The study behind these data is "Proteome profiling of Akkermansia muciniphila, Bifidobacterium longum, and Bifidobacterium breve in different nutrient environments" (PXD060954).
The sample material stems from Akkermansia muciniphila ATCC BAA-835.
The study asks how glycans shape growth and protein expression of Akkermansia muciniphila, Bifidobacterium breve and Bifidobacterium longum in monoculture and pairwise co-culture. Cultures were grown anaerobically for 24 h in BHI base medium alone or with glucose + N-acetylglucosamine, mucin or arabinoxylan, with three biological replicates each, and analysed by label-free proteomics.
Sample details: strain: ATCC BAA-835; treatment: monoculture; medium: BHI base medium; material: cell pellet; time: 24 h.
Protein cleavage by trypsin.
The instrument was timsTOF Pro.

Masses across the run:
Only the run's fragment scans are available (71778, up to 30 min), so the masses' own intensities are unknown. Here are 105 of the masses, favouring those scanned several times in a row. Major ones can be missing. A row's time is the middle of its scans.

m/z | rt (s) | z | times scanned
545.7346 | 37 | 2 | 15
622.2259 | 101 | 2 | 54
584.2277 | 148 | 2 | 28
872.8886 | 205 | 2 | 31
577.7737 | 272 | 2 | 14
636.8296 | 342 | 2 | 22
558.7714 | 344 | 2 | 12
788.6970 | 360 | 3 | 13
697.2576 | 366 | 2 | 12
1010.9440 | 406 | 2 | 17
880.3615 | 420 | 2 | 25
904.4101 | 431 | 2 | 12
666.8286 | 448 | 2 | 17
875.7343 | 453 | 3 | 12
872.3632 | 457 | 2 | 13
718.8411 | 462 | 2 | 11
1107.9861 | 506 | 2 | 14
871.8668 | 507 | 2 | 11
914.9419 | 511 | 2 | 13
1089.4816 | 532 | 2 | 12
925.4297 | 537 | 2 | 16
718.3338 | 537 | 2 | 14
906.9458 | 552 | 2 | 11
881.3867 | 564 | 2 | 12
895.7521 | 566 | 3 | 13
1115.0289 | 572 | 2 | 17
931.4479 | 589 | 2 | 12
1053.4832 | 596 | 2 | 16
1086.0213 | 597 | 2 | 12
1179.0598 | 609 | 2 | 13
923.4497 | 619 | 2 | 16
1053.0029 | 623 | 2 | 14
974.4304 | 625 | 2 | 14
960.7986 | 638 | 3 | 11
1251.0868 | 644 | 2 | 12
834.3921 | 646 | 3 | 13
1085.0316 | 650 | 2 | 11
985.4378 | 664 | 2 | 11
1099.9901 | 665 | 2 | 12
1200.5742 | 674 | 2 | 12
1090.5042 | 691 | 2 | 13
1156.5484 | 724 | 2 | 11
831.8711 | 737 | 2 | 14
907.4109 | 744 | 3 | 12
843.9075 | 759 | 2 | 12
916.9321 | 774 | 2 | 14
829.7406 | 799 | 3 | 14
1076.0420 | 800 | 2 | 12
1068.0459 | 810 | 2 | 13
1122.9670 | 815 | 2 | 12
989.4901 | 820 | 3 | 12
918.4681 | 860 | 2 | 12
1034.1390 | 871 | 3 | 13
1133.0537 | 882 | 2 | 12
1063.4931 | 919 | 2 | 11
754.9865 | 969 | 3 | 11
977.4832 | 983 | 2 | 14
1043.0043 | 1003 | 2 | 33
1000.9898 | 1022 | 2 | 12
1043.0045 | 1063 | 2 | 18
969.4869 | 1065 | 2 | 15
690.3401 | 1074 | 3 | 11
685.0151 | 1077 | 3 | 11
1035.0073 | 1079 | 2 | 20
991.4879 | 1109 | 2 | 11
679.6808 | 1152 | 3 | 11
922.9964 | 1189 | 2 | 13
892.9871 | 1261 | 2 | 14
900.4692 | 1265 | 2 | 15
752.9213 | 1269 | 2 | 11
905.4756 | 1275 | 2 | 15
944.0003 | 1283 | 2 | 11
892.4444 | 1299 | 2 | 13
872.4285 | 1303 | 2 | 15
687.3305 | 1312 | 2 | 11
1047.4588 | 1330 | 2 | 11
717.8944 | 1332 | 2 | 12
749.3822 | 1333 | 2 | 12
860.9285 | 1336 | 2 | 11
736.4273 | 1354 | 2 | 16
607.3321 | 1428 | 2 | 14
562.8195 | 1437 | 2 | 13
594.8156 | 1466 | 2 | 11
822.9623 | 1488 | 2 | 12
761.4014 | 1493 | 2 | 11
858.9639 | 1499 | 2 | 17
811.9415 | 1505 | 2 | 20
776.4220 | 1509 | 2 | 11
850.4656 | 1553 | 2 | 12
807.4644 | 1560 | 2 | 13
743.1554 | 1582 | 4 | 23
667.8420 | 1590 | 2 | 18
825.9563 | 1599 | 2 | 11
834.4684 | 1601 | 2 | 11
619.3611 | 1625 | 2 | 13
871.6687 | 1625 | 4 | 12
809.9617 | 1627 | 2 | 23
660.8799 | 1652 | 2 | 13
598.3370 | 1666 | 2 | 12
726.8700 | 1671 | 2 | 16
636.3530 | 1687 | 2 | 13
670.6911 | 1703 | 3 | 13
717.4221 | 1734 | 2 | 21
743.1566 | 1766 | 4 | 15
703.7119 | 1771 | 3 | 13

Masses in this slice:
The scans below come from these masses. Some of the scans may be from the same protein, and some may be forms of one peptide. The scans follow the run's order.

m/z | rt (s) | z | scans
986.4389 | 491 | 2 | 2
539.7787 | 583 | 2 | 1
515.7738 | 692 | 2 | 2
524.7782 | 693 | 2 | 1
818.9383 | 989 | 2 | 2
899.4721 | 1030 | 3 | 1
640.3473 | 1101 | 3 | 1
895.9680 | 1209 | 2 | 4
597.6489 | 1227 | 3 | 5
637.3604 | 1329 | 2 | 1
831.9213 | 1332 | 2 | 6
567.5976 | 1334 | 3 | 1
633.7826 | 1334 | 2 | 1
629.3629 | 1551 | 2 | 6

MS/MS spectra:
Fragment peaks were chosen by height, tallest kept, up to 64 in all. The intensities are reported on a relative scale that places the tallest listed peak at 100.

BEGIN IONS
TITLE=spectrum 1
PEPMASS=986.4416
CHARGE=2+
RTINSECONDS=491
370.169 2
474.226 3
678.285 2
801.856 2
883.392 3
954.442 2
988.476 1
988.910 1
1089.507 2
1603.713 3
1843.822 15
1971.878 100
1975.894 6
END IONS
Annotation: -
Ranking: no peptide assigned

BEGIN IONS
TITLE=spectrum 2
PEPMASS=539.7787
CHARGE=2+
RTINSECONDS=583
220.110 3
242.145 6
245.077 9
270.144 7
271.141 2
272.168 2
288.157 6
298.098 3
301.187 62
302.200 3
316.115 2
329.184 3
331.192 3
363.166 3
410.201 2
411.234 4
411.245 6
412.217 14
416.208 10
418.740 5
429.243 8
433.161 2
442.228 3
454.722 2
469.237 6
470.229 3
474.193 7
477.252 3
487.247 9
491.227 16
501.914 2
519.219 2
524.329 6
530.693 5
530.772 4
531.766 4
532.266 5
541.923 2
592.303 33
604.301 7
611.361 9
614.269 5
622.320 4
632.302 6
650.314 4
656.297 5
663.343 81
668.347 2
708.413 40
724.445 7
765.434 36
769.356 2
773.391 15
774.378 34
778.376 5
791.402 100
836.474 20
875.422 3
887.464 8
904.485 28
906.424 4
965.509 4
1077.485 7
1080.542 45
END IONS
Annotation:
mz,ion
301.187,y3 +PGK
429.243,y4 +Q
592.303,y5 +Y
663.343,y6 +A
791.402,y7 +Q
904.485,y8 +I
288.157,b3 +SSI
416.208,b4 +Q
487.247,b5 +A
650.314,b6 +Y
778.376,b7 +Q
875.422,b8 +P
411.234,y4-H2O
412.217,y4-NH3
774.378,y7-NH3
887.464,y8-NH3
270.144,b3-H2O
469.237,b5-H2O
470.229,b5-NH3
632.302,b6-H2O
622.320,a6
530.772,precursor-H2O^2
363.166,internal-QAY
Ranking:
1) SSIQAYQPGK	99%
Protein: Uncharacterized oxidoreductase YghA (Amuc_0777, B2UQ76)

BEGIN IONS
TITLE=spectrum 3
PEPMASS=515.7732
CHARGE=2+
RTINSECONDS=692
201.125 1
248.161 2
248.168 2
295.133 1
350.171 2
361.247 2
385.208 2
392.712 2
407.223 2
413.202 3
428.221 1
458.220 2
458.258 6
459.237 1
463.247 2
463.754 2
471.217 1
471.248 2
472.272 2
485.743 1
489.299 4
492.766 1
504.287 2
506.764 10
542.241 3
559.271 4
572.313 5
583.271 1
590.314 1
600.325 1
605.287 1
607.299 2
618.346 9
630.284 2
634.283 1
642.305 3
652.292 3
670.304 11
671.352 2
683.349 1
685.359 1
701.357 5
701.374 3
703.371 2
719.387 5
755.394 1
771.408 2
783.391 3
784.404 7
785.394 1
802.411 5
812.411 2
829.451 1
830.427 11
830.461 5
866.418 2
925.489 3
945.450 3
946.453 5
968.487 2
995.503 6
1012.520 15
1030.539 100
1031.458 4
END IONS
Annotation:
mz,ion
248.161,y2 +TK
361.247,y3 +L
489.299,y4 +Q
618.346,y5 +E
719.387,y6 +T
458.258,y8^2 +IT(-18.01)
413.202,b4
542.241,b5 +E
670.304,b6 +Q
783.391,b7 +L
472.272,y4-NH3
600.325,y5-H2O
701.374,y6-H2O
785.394,y7-NH3
392.712,y7-H2O^2
652.292,b6-H2O
866.418,b8-H2O
201.125,a2
385.208,a4
642.305,a6
755.394,a7
506.764,precursor-H2O^2
1030.539,precursor
Ranking:
1) DIT(-18.01)TEQLTK	70%
2) D(-18.01)ITTEQLTK	10%
The peaks do not settle the modification site.
Protein: Uncharacterized oxidoreductase YghA (Amuc_0777, B2UQ76)

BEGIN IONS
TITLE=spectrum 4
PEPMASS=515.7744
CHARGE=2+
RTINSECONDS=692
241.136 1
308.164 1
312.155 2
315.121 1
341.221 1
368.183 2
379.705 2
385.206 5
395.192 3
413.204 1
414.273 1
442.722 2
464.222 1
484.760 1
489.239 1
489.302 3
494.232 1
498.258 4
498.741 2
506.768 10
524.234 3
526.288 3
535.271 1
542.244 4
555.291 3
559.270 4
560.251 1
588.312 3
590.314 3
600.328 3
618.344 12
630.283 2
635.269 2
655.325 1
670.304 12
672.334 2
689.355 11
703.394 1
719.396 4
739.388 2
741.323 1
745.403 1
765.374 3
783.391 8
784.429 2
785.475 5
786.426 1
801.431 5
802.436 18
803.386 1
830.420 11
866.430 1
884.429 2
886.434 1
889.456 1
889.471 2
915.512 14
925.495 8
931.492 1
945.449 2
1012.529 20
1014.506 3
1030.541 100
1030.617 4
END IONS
Annotation:
mz,ion
489.302,y4
618.344,y5 +E
719.396,y6 +T
802.436,y7 +T(-18.01)
915.512,y8 +I
312.155,b3 +DIT(-18.01)
413.204,b4 +T
542.244,b5 +E
670.304,b6 +Q
783.391,b7 +L
884.429,b8 +T
600.328,y5-H2O
784.429,y7-H2O
395.192,b4-H2O
524.234,b5-H2O
765.374,b7-H2O
866.430,b8-H2O
385.206,a4
506.768,precursor-H2O^2
1030.541,precursor
Ranking:
1) DIT(-18.01)TEQLTK	85%
Protein: Uncharacterized oxidoreductase YghA (Amuc_0777, B2UQ76)

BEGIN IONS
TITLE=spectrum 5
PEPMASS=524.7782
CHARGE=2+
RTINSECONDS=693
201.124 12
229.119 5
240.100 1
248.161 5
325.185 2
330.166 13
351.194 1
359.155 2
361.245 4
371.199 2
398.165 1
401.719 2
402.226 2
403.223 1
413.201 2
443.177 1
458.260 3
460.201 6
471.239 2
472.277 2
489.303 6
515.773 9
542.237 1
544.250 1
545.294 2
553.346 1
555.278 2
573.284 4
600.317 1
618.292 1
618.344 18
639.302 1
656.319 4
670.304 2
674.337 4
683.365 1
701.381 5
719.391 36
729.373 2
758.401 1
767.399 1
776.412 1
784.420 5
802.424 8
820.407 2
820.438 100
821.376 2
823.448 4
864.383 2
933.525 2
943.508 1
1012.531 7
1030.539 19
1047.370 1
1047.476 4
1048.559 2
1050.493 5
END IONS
Against scan 4, the neutral mass is about 18.01 Da heavier. Recurring here: scan 4's y4, y5 and y6. Moved by the same mass: that scan's b3 to 330.166, y7 to 820.438, y8 to 933.525.
Annotation:
mz,ion
248.161,y2 +TK
361.245,y3 +L
489.303,y4 +Q
618.344,y5 +E
719.391,y6 +T
820.438,y7 +T
933.525,y8 +I
229.119,b2 +DI
330.166,b3 +T
472.277,y4-NH3
701.381,y6-H2O
351.194,y6-H2O^2
802.424,y7-H2O
401.719,y7-H2O^2
458.260,y8-H2O^2
413.201,b4-H2O
670.304,b6-H2O
201.124,a2
515.773,precursor-H2O^2
1048.559,precursor
359.155,internal-TEQ
460.201,internal-TTEQ
Ranking:
1) DITTEQLTK	99%
Protein: Uncharacterized oxidoreductase YghA (Amuc_0777, B2UQ76)

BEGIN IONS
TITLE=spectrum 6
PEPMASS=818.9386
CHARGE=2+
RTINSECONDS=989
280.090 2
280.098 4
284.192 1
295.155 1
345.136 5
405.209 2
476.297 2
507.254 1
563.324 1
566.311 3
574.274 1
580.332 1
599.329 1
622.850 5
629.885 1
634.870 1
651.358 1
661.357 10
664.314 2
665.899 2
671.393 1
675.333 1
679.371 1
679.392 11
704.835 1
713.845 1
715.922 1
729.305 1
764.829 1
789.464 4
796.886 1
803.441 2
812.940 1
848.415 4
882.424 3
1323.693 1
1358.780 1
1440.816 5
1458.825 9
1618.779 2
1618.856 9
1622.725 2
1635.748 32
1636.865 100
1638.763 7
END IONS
Annotation:
mz,ion
280.098,y2 +TC(+57.02)
848.415,y8
1323.693,y12
661.357,b6
789.464,b7 +K
566.311,b11^2
622.850,b12^2 +I
679.392,b13^2 +I
1458.825,b14 +T
1440.816,b14-H2O
1636.865,precursor
476.297,internal-PHLK
Ranking:
1) EALPHLKPGTSIITC(+57.02)	99%
Protein: Uncharacterized oxidoreductase YghA (Amuc_0777, B2UQ76)

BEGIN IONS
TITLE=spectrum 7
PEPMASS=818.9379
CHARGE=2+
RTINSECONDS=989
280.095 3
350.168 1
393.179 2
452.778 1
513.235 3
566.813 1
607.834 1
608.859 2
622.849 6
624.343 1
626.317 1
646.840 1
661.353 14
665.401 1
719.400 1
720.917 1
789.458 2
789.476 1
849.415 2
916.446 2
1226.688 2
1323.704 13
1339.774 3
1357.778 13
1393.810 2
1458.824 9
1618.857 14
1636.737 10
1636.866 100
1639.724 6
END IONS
The same precursor as scan 6 and at about the same time. Recurring here: that scan's b7, b12^2, b14, y2 and y12.
Annotation:
mz,ion
280.095,y2 +TC(+57.02)
393.179,y3 +I
1323.704,y12
789.458,b7
622.849,b12^2
1357.778,b13 +I
1458.824,b14 +T
1226.688,b12-H2O
1339.774,b13-H2O
720.917,b14-H2O^2
1636.866,precursor
Ranking:
1) EALPHLKPGTSIITC(+57.02)	90%
Protein: Uncharacterized oxidoreductase YghA (Amuc_0777, B2UQ76)

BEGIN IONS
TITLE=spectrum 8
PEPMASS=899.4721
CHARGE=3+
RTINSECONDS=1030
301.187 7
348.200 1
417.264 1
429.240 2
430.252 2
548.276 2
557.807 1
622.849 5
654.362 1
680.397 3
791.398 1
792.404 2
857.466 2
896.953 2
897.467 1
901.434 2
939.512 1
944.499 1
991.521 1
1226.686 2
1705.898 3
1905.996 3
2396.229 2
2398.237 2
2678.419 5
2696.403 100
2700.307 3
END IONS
Compared with scan 2, the neutral mass is about 1617.85 Da heavier. Recurring here: that scan's y3, y4 and y7. Moved by the same mass: that scan's b3 to 1905.996 (b18 here), b7 to 2396.229 (b22 here).
Annotation:
mz,ion
301.187,y3 +PGK
429.240,y4 +Q
791.398,y7 +QAY
991.521,y9 +SI
548.276,b5
622.849,b12^2
1705.898,b16
896.953,b17^2 +S
1905.996,b18 +I
2396.229,b22
557.807,b11-NH3^2
1226.686,b12-H2O
944.499,b18-H2O^2
2696.403,precursor
Ranking:
1) EALPHLKPGTSIITC(+57.02)SSIQAYQPGK	90%
Protein: Uncharacterized oxidoreductase YghA (Amuc_0777, B2UQ76)

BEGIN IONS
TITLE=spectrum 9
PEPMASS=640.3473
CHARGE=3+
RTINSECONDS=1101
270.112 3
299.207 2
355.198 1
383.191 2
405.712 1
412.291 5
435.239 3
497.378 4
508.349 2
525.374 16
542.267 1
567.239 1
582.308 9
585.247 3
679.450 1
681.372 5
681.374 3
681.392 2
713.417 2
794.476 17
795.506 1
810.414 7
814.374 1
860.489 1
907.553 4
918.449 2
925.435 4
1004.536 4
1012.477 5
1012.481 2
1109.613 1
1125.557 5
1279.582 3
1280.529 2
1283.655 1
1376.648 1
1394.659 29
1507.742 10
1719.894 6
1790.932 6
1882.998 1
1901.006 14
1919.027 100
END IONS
Annotation:
mz,ion
435.239,y3 +C(+57.02)KK
582.308,y4 +F
681.374,y5 +V
810.414,y6 +E
405.712,y6^2
925.435,y7 +D
1012.477,y8 +S
1125.557,y9 +L
1394.659,y12 +PGD
1507.742,y13 +L
1719.894,y15 +VL
1790.932,y16 +A
299.207,b3 +KAV
412.291,b4 +L
525.374,b5 +L
679.450,b7 +PG
794.476,b8 +D
907.553,b9 +L
1109.613,b11 +SD
1376.648,y12-H2O
508.349,b5-NH3
497.378,a5
1919.027,precursor
383.191,internal-LPGD
585.247,internal-PGDLSD
Ranking:
1) KAVLLPGDLSDEVFC(+57.02)KK	99%
Protein: Uncharacterized oxidoreductase YghA (Amuc_0777, B2UQ76)

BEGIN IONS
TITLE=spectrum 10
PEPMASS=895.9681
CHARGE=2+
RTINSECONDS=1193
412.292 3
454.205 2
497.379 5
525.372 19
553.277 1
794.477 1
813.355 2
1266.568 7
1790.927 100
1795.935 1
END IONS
Against scan 9, this peptide measures about 128.10 Da lighter. Shared peaks include scan 9's b4, b5 and b8. Moved by the same mass: scan 9's y4 to 454.205 (y3 here), y5 to 553.277 (y4 here), y12 to 1266.568 (y11 here).
Annotation:
mz,ion
454.205,y3 +FC(+57.02)K
553.277,y4 +V
1266.568,y11
412.292,b4
525.372,b5 +L
794.477,b8 +PGD
497.379,a5
1790.927,precursor
Ranking:
1) KAVLLPGDLSDEVFC(+57.02)K	90%
Protein: Uncharacterized oxidoreductase YghA (Amuc_0777, B2UQ76)

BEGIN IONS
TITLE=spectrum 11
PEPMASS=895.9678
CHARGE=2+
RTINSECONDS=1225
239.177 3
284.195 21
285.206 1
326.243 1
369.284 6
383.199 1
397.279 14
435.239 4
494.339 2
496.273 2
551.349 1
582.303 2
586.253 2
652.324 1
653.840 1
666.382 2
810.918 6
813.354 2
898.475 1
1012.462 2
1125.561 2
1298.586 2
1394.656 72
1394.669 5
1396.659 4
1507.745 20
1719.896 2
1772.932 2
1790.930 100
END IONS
Relative to scan 9, the neutral mass is about 128.10 Da lighter. The peaks in common include scan 9's y3, y4, y8, y9, y12, y13 and y15. Shifted by that mass: that scan's b4 to 284.195 (b3 here), b5 to 397.279 (b4 here), b7 to 551.349 (b6 here), b8 to 666.382 (b7 here).
Annotation:
mz,ion
435.239,y3 +C(+57.02)KK
582.303,y4 +F
1012.462,y8
1125.561,y9 +L
1394.656,y12 +PGD
1507.745,y13 +L
810.918,y14^2 +L
1719.896,y15 +V
284.195,b3 +AVL
397.279,b4 +L
494.339,b5 +P
551.349,b6 +G
666.382,b7 +D
369.284,a4
1790.930,precursor
326.243,internal-VLL
Ranking:
1) AVLLPGDLSDEVFC(+57.02)KK	99%
Protein: Uncharacterized oxidoreductase YghA (Amuc_0777, B2UQ76)

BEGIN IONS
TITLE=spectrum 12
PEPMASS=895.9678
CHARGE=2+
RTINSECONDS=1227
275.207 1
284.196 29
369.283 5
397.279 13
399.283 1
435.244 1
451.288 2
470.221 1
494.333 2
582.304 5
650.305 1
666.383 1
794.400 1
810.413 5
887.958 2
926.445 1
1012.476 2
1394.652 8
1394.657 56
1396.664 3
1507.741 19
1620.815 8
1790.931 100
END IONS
Same precursor as scan 11 and at about the same time. The peaks in common include that scan's b4, b5, b7, y3, y4, y8, y12 and y13.
Annotation:
mz,ion
275.207,y2 +KK
435.244,y3 +C(+57.02)
582.304,y4 +F
810.413,y6 +EV
1012.476,y8 +SD
1394.657,y12
1507.741,y13 +L
1620.815,y14 +L
284.196,b3 +AVL
397.279,b4 +L
494.333,b5 +P
666.383,b7 +GD
369.283,a4
1790.931,precursor
470.221,internal-PGDLS
Ranking:
1) AVLLPGDLSDEVFC(+57.02)KK	99%
Protein: Uncharacterized oxidoreductase YghA (Amuc_0777, B2UQ76)

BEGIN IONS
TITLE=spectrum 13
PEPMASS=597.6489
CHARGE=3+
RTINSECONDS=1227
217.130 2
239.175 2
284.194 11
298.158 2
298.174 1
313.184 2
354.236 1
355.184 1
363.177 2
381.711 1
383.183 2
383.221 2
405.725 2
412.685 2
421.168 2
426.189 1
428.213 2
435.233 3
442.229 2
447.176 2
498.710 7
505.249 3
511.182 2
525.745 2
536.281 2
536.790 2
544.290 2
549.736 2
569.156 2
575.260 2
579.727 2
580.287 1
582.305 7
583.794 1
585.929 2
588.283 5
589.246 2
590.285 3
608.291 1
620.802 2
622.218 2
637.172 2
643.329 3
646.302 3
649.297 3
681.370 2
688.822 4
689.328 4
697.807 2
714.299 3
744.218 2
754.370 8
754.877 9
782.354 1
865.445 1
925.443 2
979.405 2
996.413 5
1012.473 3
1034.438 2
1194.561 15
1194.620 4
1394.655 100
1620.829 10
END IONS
The same neutral mass as scan 11, in a different charge state and at about the same time. Recurring here: scan 11's b3, y3, y4, y8 and y12.
Annotation:
mz,ion
435.233,y3 +C(+57.02)KK
582.305,y4 +F
681.370,y5 +V
925.443,y7 +DE
1012.473,y8 +S
620.802,y10^2 +DL
649.297,y11^2 +G
1394.655,y12 +P
754.370,y13^2 +L
1620.829,y14 +L
284.194,b3 +AVL
688.822,y12-H2O^2
689.328,y12-NH3^2
754.877,y13^2 isotope
Ranking:
1) AVLLPGDLSDEVFC(+57.02)KK	99%
Protein: Uncharacterized oxidoreductase YghA (Amuc_0777, B2UQ76)

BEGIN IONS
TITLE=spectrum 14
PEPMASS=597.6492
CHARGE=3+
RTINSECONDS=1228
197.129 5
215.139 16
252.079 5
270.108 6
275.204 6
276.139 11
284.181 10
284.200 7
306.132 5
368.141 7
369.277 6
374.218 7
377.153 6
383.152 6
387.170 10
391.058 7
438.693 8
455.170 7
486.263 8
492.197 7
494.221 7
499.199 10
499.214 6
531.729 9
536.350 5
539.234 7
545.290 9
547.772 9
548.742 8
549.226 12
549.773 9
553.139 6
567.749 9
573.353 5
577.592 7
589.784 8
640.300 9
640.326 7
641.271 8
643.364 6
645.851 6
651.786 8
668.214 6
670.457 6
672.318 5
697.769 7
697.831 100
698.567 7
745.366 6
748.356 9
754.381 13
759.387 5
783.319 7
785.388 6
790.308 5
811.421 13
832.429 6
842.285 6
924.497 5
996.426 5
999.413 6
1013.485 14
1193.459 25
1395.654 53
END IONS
Annotation:
mz,ion
275.204,y2 +KK
697.831,y12^2
754.381,y13^2 +L
284.200,b3 +AVL
640.300,y11-H2O^2
745.366,y13-H2O^2
270.108,internal-PGD
Ranking:
1) AVLLPGDLSDEVFC(+57.02)KK	60%
Protein: Uncharacterized oxidoreductase YghA (Amuc_0777, B2UQ76), if the peptide is right

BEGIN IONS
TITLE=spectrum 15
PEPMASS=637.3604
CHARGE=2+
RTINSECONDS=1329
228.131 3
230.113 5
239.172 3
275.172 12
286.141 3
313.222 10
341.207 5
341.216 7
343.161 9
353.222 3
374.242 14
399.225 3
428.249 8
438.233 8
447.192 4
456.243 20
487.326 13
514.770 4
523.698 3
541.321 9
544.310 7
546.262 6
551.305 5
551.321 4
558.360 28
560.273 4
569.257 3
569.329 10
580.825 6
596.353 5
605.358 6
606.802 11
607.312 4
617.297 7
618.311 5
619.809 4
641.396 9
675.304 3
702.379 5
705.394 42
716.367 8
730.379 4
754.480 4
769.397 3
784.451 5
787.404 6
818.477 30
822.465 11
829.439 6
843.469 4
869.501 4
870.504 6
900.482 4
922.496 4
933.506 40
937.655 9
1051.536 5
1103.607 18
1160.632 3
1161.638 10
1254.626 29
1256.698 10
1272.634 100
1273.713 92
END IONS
Annotation:
mz,ion
275.172,y3 +AGK
374.242,y4 +V
487.326,y5 +L
558.360,y6 +A
705.394,y7 +M(+15.99)
818.477,y8 +I
933.506,y9 +D
1103.607,y11 +GL
1160.632,y12 +G
580.825,y12^2
228.131,b3 +LGG
341.216,b4 +L
456.243,b5 +D
569.329,b6 +I
716.367,b7 +M(+15.99)
787.404,b8 +A
900.482,b9 +L
641.396,y7-CH4SO
754.480,y8-CH4SO
438.233,b5-H2O
551.321,b6-H2O
769.397,b8-H2O
313.222,a4
428.249,a5
605.358,precursor-CH4SO^2
1273.713,precursor
286.141,internal-GLD
343.161,internal-GGLD
399.225,internal-GLDI
447.192,internal-DIM(+15.99)A
Ranking:
1) LGGLDIM(+15.99)ALVAGK	99%
Protein: Uncharacterized oxidoreductase YghA (Amuc_0777, B2UQ76)

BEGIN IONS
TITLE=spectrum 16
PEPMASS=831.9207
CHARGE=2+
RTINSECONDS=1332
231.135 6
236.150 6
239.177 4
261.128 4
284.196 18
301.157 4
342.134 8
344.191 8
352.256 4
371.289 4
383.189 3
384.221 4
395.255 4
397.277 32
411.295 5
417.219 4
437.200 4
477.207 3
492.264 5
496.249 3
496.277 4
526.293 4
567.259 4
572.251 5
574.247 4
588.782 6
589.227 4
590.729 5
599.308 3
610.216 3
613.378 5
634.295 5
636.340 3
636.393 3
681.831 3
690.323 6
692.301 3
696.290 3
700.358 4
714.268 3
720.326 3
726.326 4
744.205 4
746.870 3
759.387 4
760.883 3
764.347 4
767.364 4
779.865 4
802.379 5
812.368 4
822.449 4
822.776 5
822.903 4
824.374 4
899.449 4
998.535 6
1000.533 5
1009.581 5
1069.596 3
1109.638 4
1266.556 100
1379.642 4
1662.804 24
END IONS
Against scan 11, the neutral mass is about 128.09 Da lighter. Recurring here: scan 11's b3 and b4. Moved by the same mass, divided by the ion's charge: that scan's y12 to 1266.556 (y11 here), y13 to 1379.642 (y12 here), y14^2 to 746.870 (y13^2 here).
Annotation:
mz,ion
1266.556,y11
1379.642,y12 +L
690.323,y12^2
746.870,y13^2 +L
284.196,b3 +AVL
397.277,b4 +L
822.903,precursor-H2O^2
383.189,internal-LPGD
Ranking:
1) AVLLPGDLSDEVFC(+57.02)K	60%
Protein: Uncharacterized oxidoreductase YghA (Amuc_0777, B2UQ76), if the peptide is right

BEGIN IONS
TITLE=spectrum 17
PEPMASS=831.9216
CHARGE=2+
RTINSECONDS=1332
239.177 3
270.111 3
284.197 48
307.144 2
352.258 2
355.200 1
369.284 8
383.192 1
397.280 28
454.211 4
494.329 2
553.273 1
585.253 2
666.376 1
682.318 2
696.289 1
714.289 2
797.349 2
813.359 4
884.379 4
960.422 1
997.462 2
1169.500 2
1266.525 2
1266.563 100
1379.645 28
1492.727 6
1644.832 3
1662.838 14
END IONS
Against scan 11, the neutral mass is about 128.09 Da lighter. Shared peaks include that scan's b3, b4, b5 and b7. Moved by the same mass: that scan's y3 to 307.144 (y2 here), y4 to 454.211 (y3 here), y8 to 884.379 (y7 here), y9 to 997.462 (y8 here), y12 to 1266.563 (y11 here).
Annotation:
mz,ion
307.144,y2 +C(+57.02)K
454.211,y3 +F
553.273,y4 +V
682.318,y5 +E
797.349,y6 +D
884.379,y7 +S
997.462,y8 +L
1169.500,y10 +GD
585.253,y10^2
1266.563,y11 +P
1379.645,y12 +L
1492.727,y13 +L
284.197,b3 +AVL
397.280,b4 +L
494.329,b5 +P
666.376,b7 +GD
369.284,a4
1662.838,precursor
383.192,internal-LPGD
Ranking:
1) AVLLPGDLSDEVFC(+57.02)K	99%
Protein: Uncharacterized oxidoreductase YghA (Amuc_0777, B2UQ76)

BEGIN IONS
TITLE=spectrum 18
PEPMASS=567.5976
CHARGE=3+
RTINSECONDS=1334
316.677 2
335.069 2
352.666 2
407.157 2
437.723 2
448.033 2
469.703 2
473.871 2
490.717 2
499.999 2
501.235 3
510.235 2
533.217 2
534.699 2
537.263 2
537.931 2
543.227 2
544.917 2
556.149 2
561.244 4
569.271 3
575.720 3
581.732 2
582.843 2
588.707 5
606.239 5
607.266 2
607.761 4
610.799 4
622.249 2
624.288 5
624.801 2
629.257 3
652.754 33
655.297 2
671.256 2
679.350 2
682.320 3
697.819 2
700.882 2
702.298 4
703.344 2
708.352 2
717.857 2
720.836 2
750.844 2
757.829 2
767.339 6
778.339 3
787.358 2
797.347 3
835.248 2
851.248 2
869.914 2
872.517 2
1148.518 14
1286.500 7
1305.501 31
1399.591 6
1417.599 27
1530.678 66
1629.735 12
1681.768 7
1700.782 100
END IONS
Against scan 17, the neutral mass is about 37.94 Da heavier. Recurring here: that scan's y5 and y6. Moved by the same mass: scan 17's y12 to 1417.599, y13 to 1530.678.
Annotation:
mz,ion
682.320,y5
797.347,y6 +D
575.720,y9^2 +D(+37.95)LS
652.754,y11^2 +PG
1417.599,y12 +L
1530.678,y13 +L
1629.735,y14 +V
1148.518,b11
490.717,y8-NH3^2
1286.500,y11-H2O
1399.591,y12-H2O
1700.782,precursor
Ranking:
1) AVLLPGDLSDEVFC(+57.02)K with a calcium ion in place of two protons (+37.947 Da); the site is not settled	90%
Protein: Uncharacterized oxidoreductase YghA (Amuc_0777, B2UQ76)

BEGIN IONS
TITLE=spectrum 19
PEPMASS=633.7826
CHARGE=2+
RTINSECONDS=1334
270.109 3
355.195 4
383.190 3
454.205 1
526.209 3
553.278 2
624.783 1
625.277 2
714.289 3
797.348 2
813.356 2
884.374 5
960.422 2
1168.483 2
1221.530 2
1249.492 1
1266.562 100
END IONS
Against scan 17, the neutral mass is about 396.28 Da lighter. The peaks in common include that scan's y3, y4, y6 and y7.
Annotation:
mz,ion
454.205,y3 +FC(+57.02)K
553.278,y4 +V
797.348,y6 +DE
884.374,y7 +S
270.109,b3 +PGD
383.190,b4 +L
714.289,b7 +SDE
813.356,b8 +V
960.422,b9 +F
355.195,a4
624.783,precursor-H2O^2
625.277,precursor-NH3^2
1266.562,precursor
Ranking:
1) PGDLSDEVFC(+57.02)K	99%
Protein: Uncharacterized oxidoreductase YghA (Amuc_0777, B2UQ76)

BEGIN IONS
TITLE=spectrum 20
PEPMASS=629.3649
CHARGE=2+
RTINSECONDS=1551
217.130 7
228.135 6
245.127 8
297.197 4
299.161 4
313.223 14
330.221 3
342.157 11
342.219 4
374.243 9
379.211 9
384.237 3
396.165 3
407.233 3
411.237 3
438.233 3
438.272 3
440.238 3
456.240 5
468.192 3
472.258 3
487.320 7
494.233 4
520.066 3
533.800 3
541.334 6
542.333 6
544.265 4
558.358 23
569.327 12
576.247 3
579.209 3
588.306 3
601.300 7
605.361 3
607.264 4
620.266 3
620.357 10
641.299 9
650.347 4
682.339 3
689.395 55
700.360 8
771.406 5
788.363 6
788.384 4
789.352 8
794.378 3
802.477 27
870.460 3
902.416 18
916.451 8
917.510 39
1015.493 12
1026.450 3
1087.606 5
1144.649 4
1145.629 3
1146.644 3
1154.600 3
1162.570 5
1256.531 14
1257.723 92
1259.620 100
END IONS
Compared with scan 15, this peptide measures about 15.99 Da lighter. Recurring here: scan 15's b3, b5, b6, y4, y5 and y6. Shifted by that mass: scan 15's b7 to 700.360, b8 to 771.406, y7 to 689.395, y8 to 802.477, y9 to 917.510.
Annotation:
mz,ion
374.243,y4
487.320,y5 +L
558.358,y6 +A
689.395,y7 +M
802.477,y8 +I
917.510,y9 +D
1087.606,y11 +GL
1144.649,y12 +G
228.135,b3 +LGG
456.240,b5 +LD
569.327,b6 +I
700.360,b7 +M
771.406,b8 +A
541.334,y6-NH3
438.233,b5-H2O
620.357,precursor-H2O^2
1257.723,precursor
Ranking:
1) LGGLDIMALVAGK	99%
Protein: Uncharacterized oxidoreductase YghA (Amuc_0777, B2UQ76)

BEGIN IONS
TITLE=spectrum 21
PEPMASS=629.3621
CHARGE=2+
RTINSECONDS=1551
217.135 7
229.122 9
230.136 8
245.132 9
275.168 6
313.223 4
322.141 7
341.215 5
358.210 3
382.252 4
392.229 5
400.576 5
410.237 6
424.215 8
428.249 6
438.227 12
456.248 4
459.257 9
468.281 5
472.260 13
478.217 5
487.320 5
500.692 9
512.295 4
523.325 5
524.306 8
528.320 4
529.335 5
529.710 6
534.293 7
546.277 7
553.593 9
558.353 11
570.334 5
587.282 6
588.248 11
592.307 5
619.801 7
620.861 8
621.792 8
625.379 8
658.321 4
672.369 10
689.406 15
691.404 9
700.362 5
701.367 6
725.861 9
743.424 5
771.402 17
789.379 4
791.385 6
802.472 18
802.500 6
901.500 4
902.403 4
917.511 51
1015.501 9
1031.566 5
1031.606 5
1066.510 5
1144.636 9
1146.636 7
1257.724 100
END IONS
The same precursor as scan 20 and at about the same time. Recurring here: that scan's b7, b8, y5, y6, y7, y8, y9 and y12.
Annotation:
mz,ion
275.168,y3 +AGK
487.320,y5 +LV
558.353,y6 +A
689.406,y7 +M
802.472,y8 +I
917.511,y9 +D
459.257,y9^2
1144.636,y12 +GGL
341.215,b4
456.248,b5 +D
700.362,b7 +IM
771.402,b8 +A
672.369,y7-NH3
438.227,b5-H2O
313.223,a4
428.249,a5
620.861,precursor-NH3^2
Ranking:
1) LGGLDIMALVAGK	99%
Protein: Uncharacterized oxidoreductase YghA (Amuc_0777, B2UQ76)

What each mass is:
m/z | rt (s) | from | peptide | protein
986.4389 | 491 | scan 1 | unassigned | -
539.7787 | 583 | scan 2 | SSIQAYQPGK | Uncharacterized oxidoreductase YghA (B2UQ76)
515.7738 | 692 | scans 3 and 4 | DIT(-18.01)TEQLTK | Uncharacterized oxidoreductase YghA (B2UQ76)
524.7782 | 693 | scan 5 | DITTEQLTK | Uncharacterized oxidoreductase YghA (B2UQ76)
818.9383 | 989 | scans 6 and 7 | EALPHLKPGTSIITC(+57.02) | Uncharacterized oxidoreductase YghA (B2UQ76)
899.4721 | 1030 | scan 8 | EALPHLKPGTSIITC(+57.02)SSIQAYQPGK | Uncharacterized oxidoreductase YghA (B2UQ76)
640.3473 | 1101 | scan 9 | KAVLLPGDLSDEVFC(+57.02)KK | Uncharacterized oxidoreductase YghA (B2UQ76)
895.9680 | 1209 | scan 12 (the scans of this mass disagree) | AVLLPGDLSDEVFC(+57.02)KK | Uncharacterized oxidoreductase YghA (B2UQ76)
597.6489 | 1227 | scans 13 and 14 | AVLLPGDLSDEVFC(+57.02)KK | Uncharacterized oxidoreductase YghA (B2UQ76)
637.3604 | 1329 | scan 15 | LGGLDIM(+15.99)ALVAGK | Uncharacterized oxidoreductase YghA (B2UQ76)
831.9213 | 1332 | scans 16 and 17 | AVLLPGDLSDEVFC(+57.02)K | Uncharacterized oxidoreductase YghA (B2UQ76)
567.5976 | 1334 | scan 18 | AVLLPGDLSDEVFC(+57.02)K plus a calcium ion in place of two protons (+37.947 Da), site not determined | Uncharacterized oxidoreductase YghA (B2UQ76)
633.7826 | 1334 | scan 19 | PGDLSDEVFC(+57.02)K | Uncharacterized oxidoreductase YghA (B2UQ76)
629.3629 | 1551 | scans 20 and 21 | LGGLDIMALVAGK | Uncharacterized oxidoreductase YghA (B2UQ76)

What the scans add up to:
- Scans 2, 3, 4, 5, 6, 7, 8, 9, 10, 11, 12, 13, 15, 17, 18, 19, 20 and 21: 10 peptides of Uncharacterized oxidoreductase YghA (Amuc_0777, B2UQ76). These scans cover residues 106-122, 131-143, 152-160 and 175-199 of its 299 residues. Scans 14 and 16 may belong here too.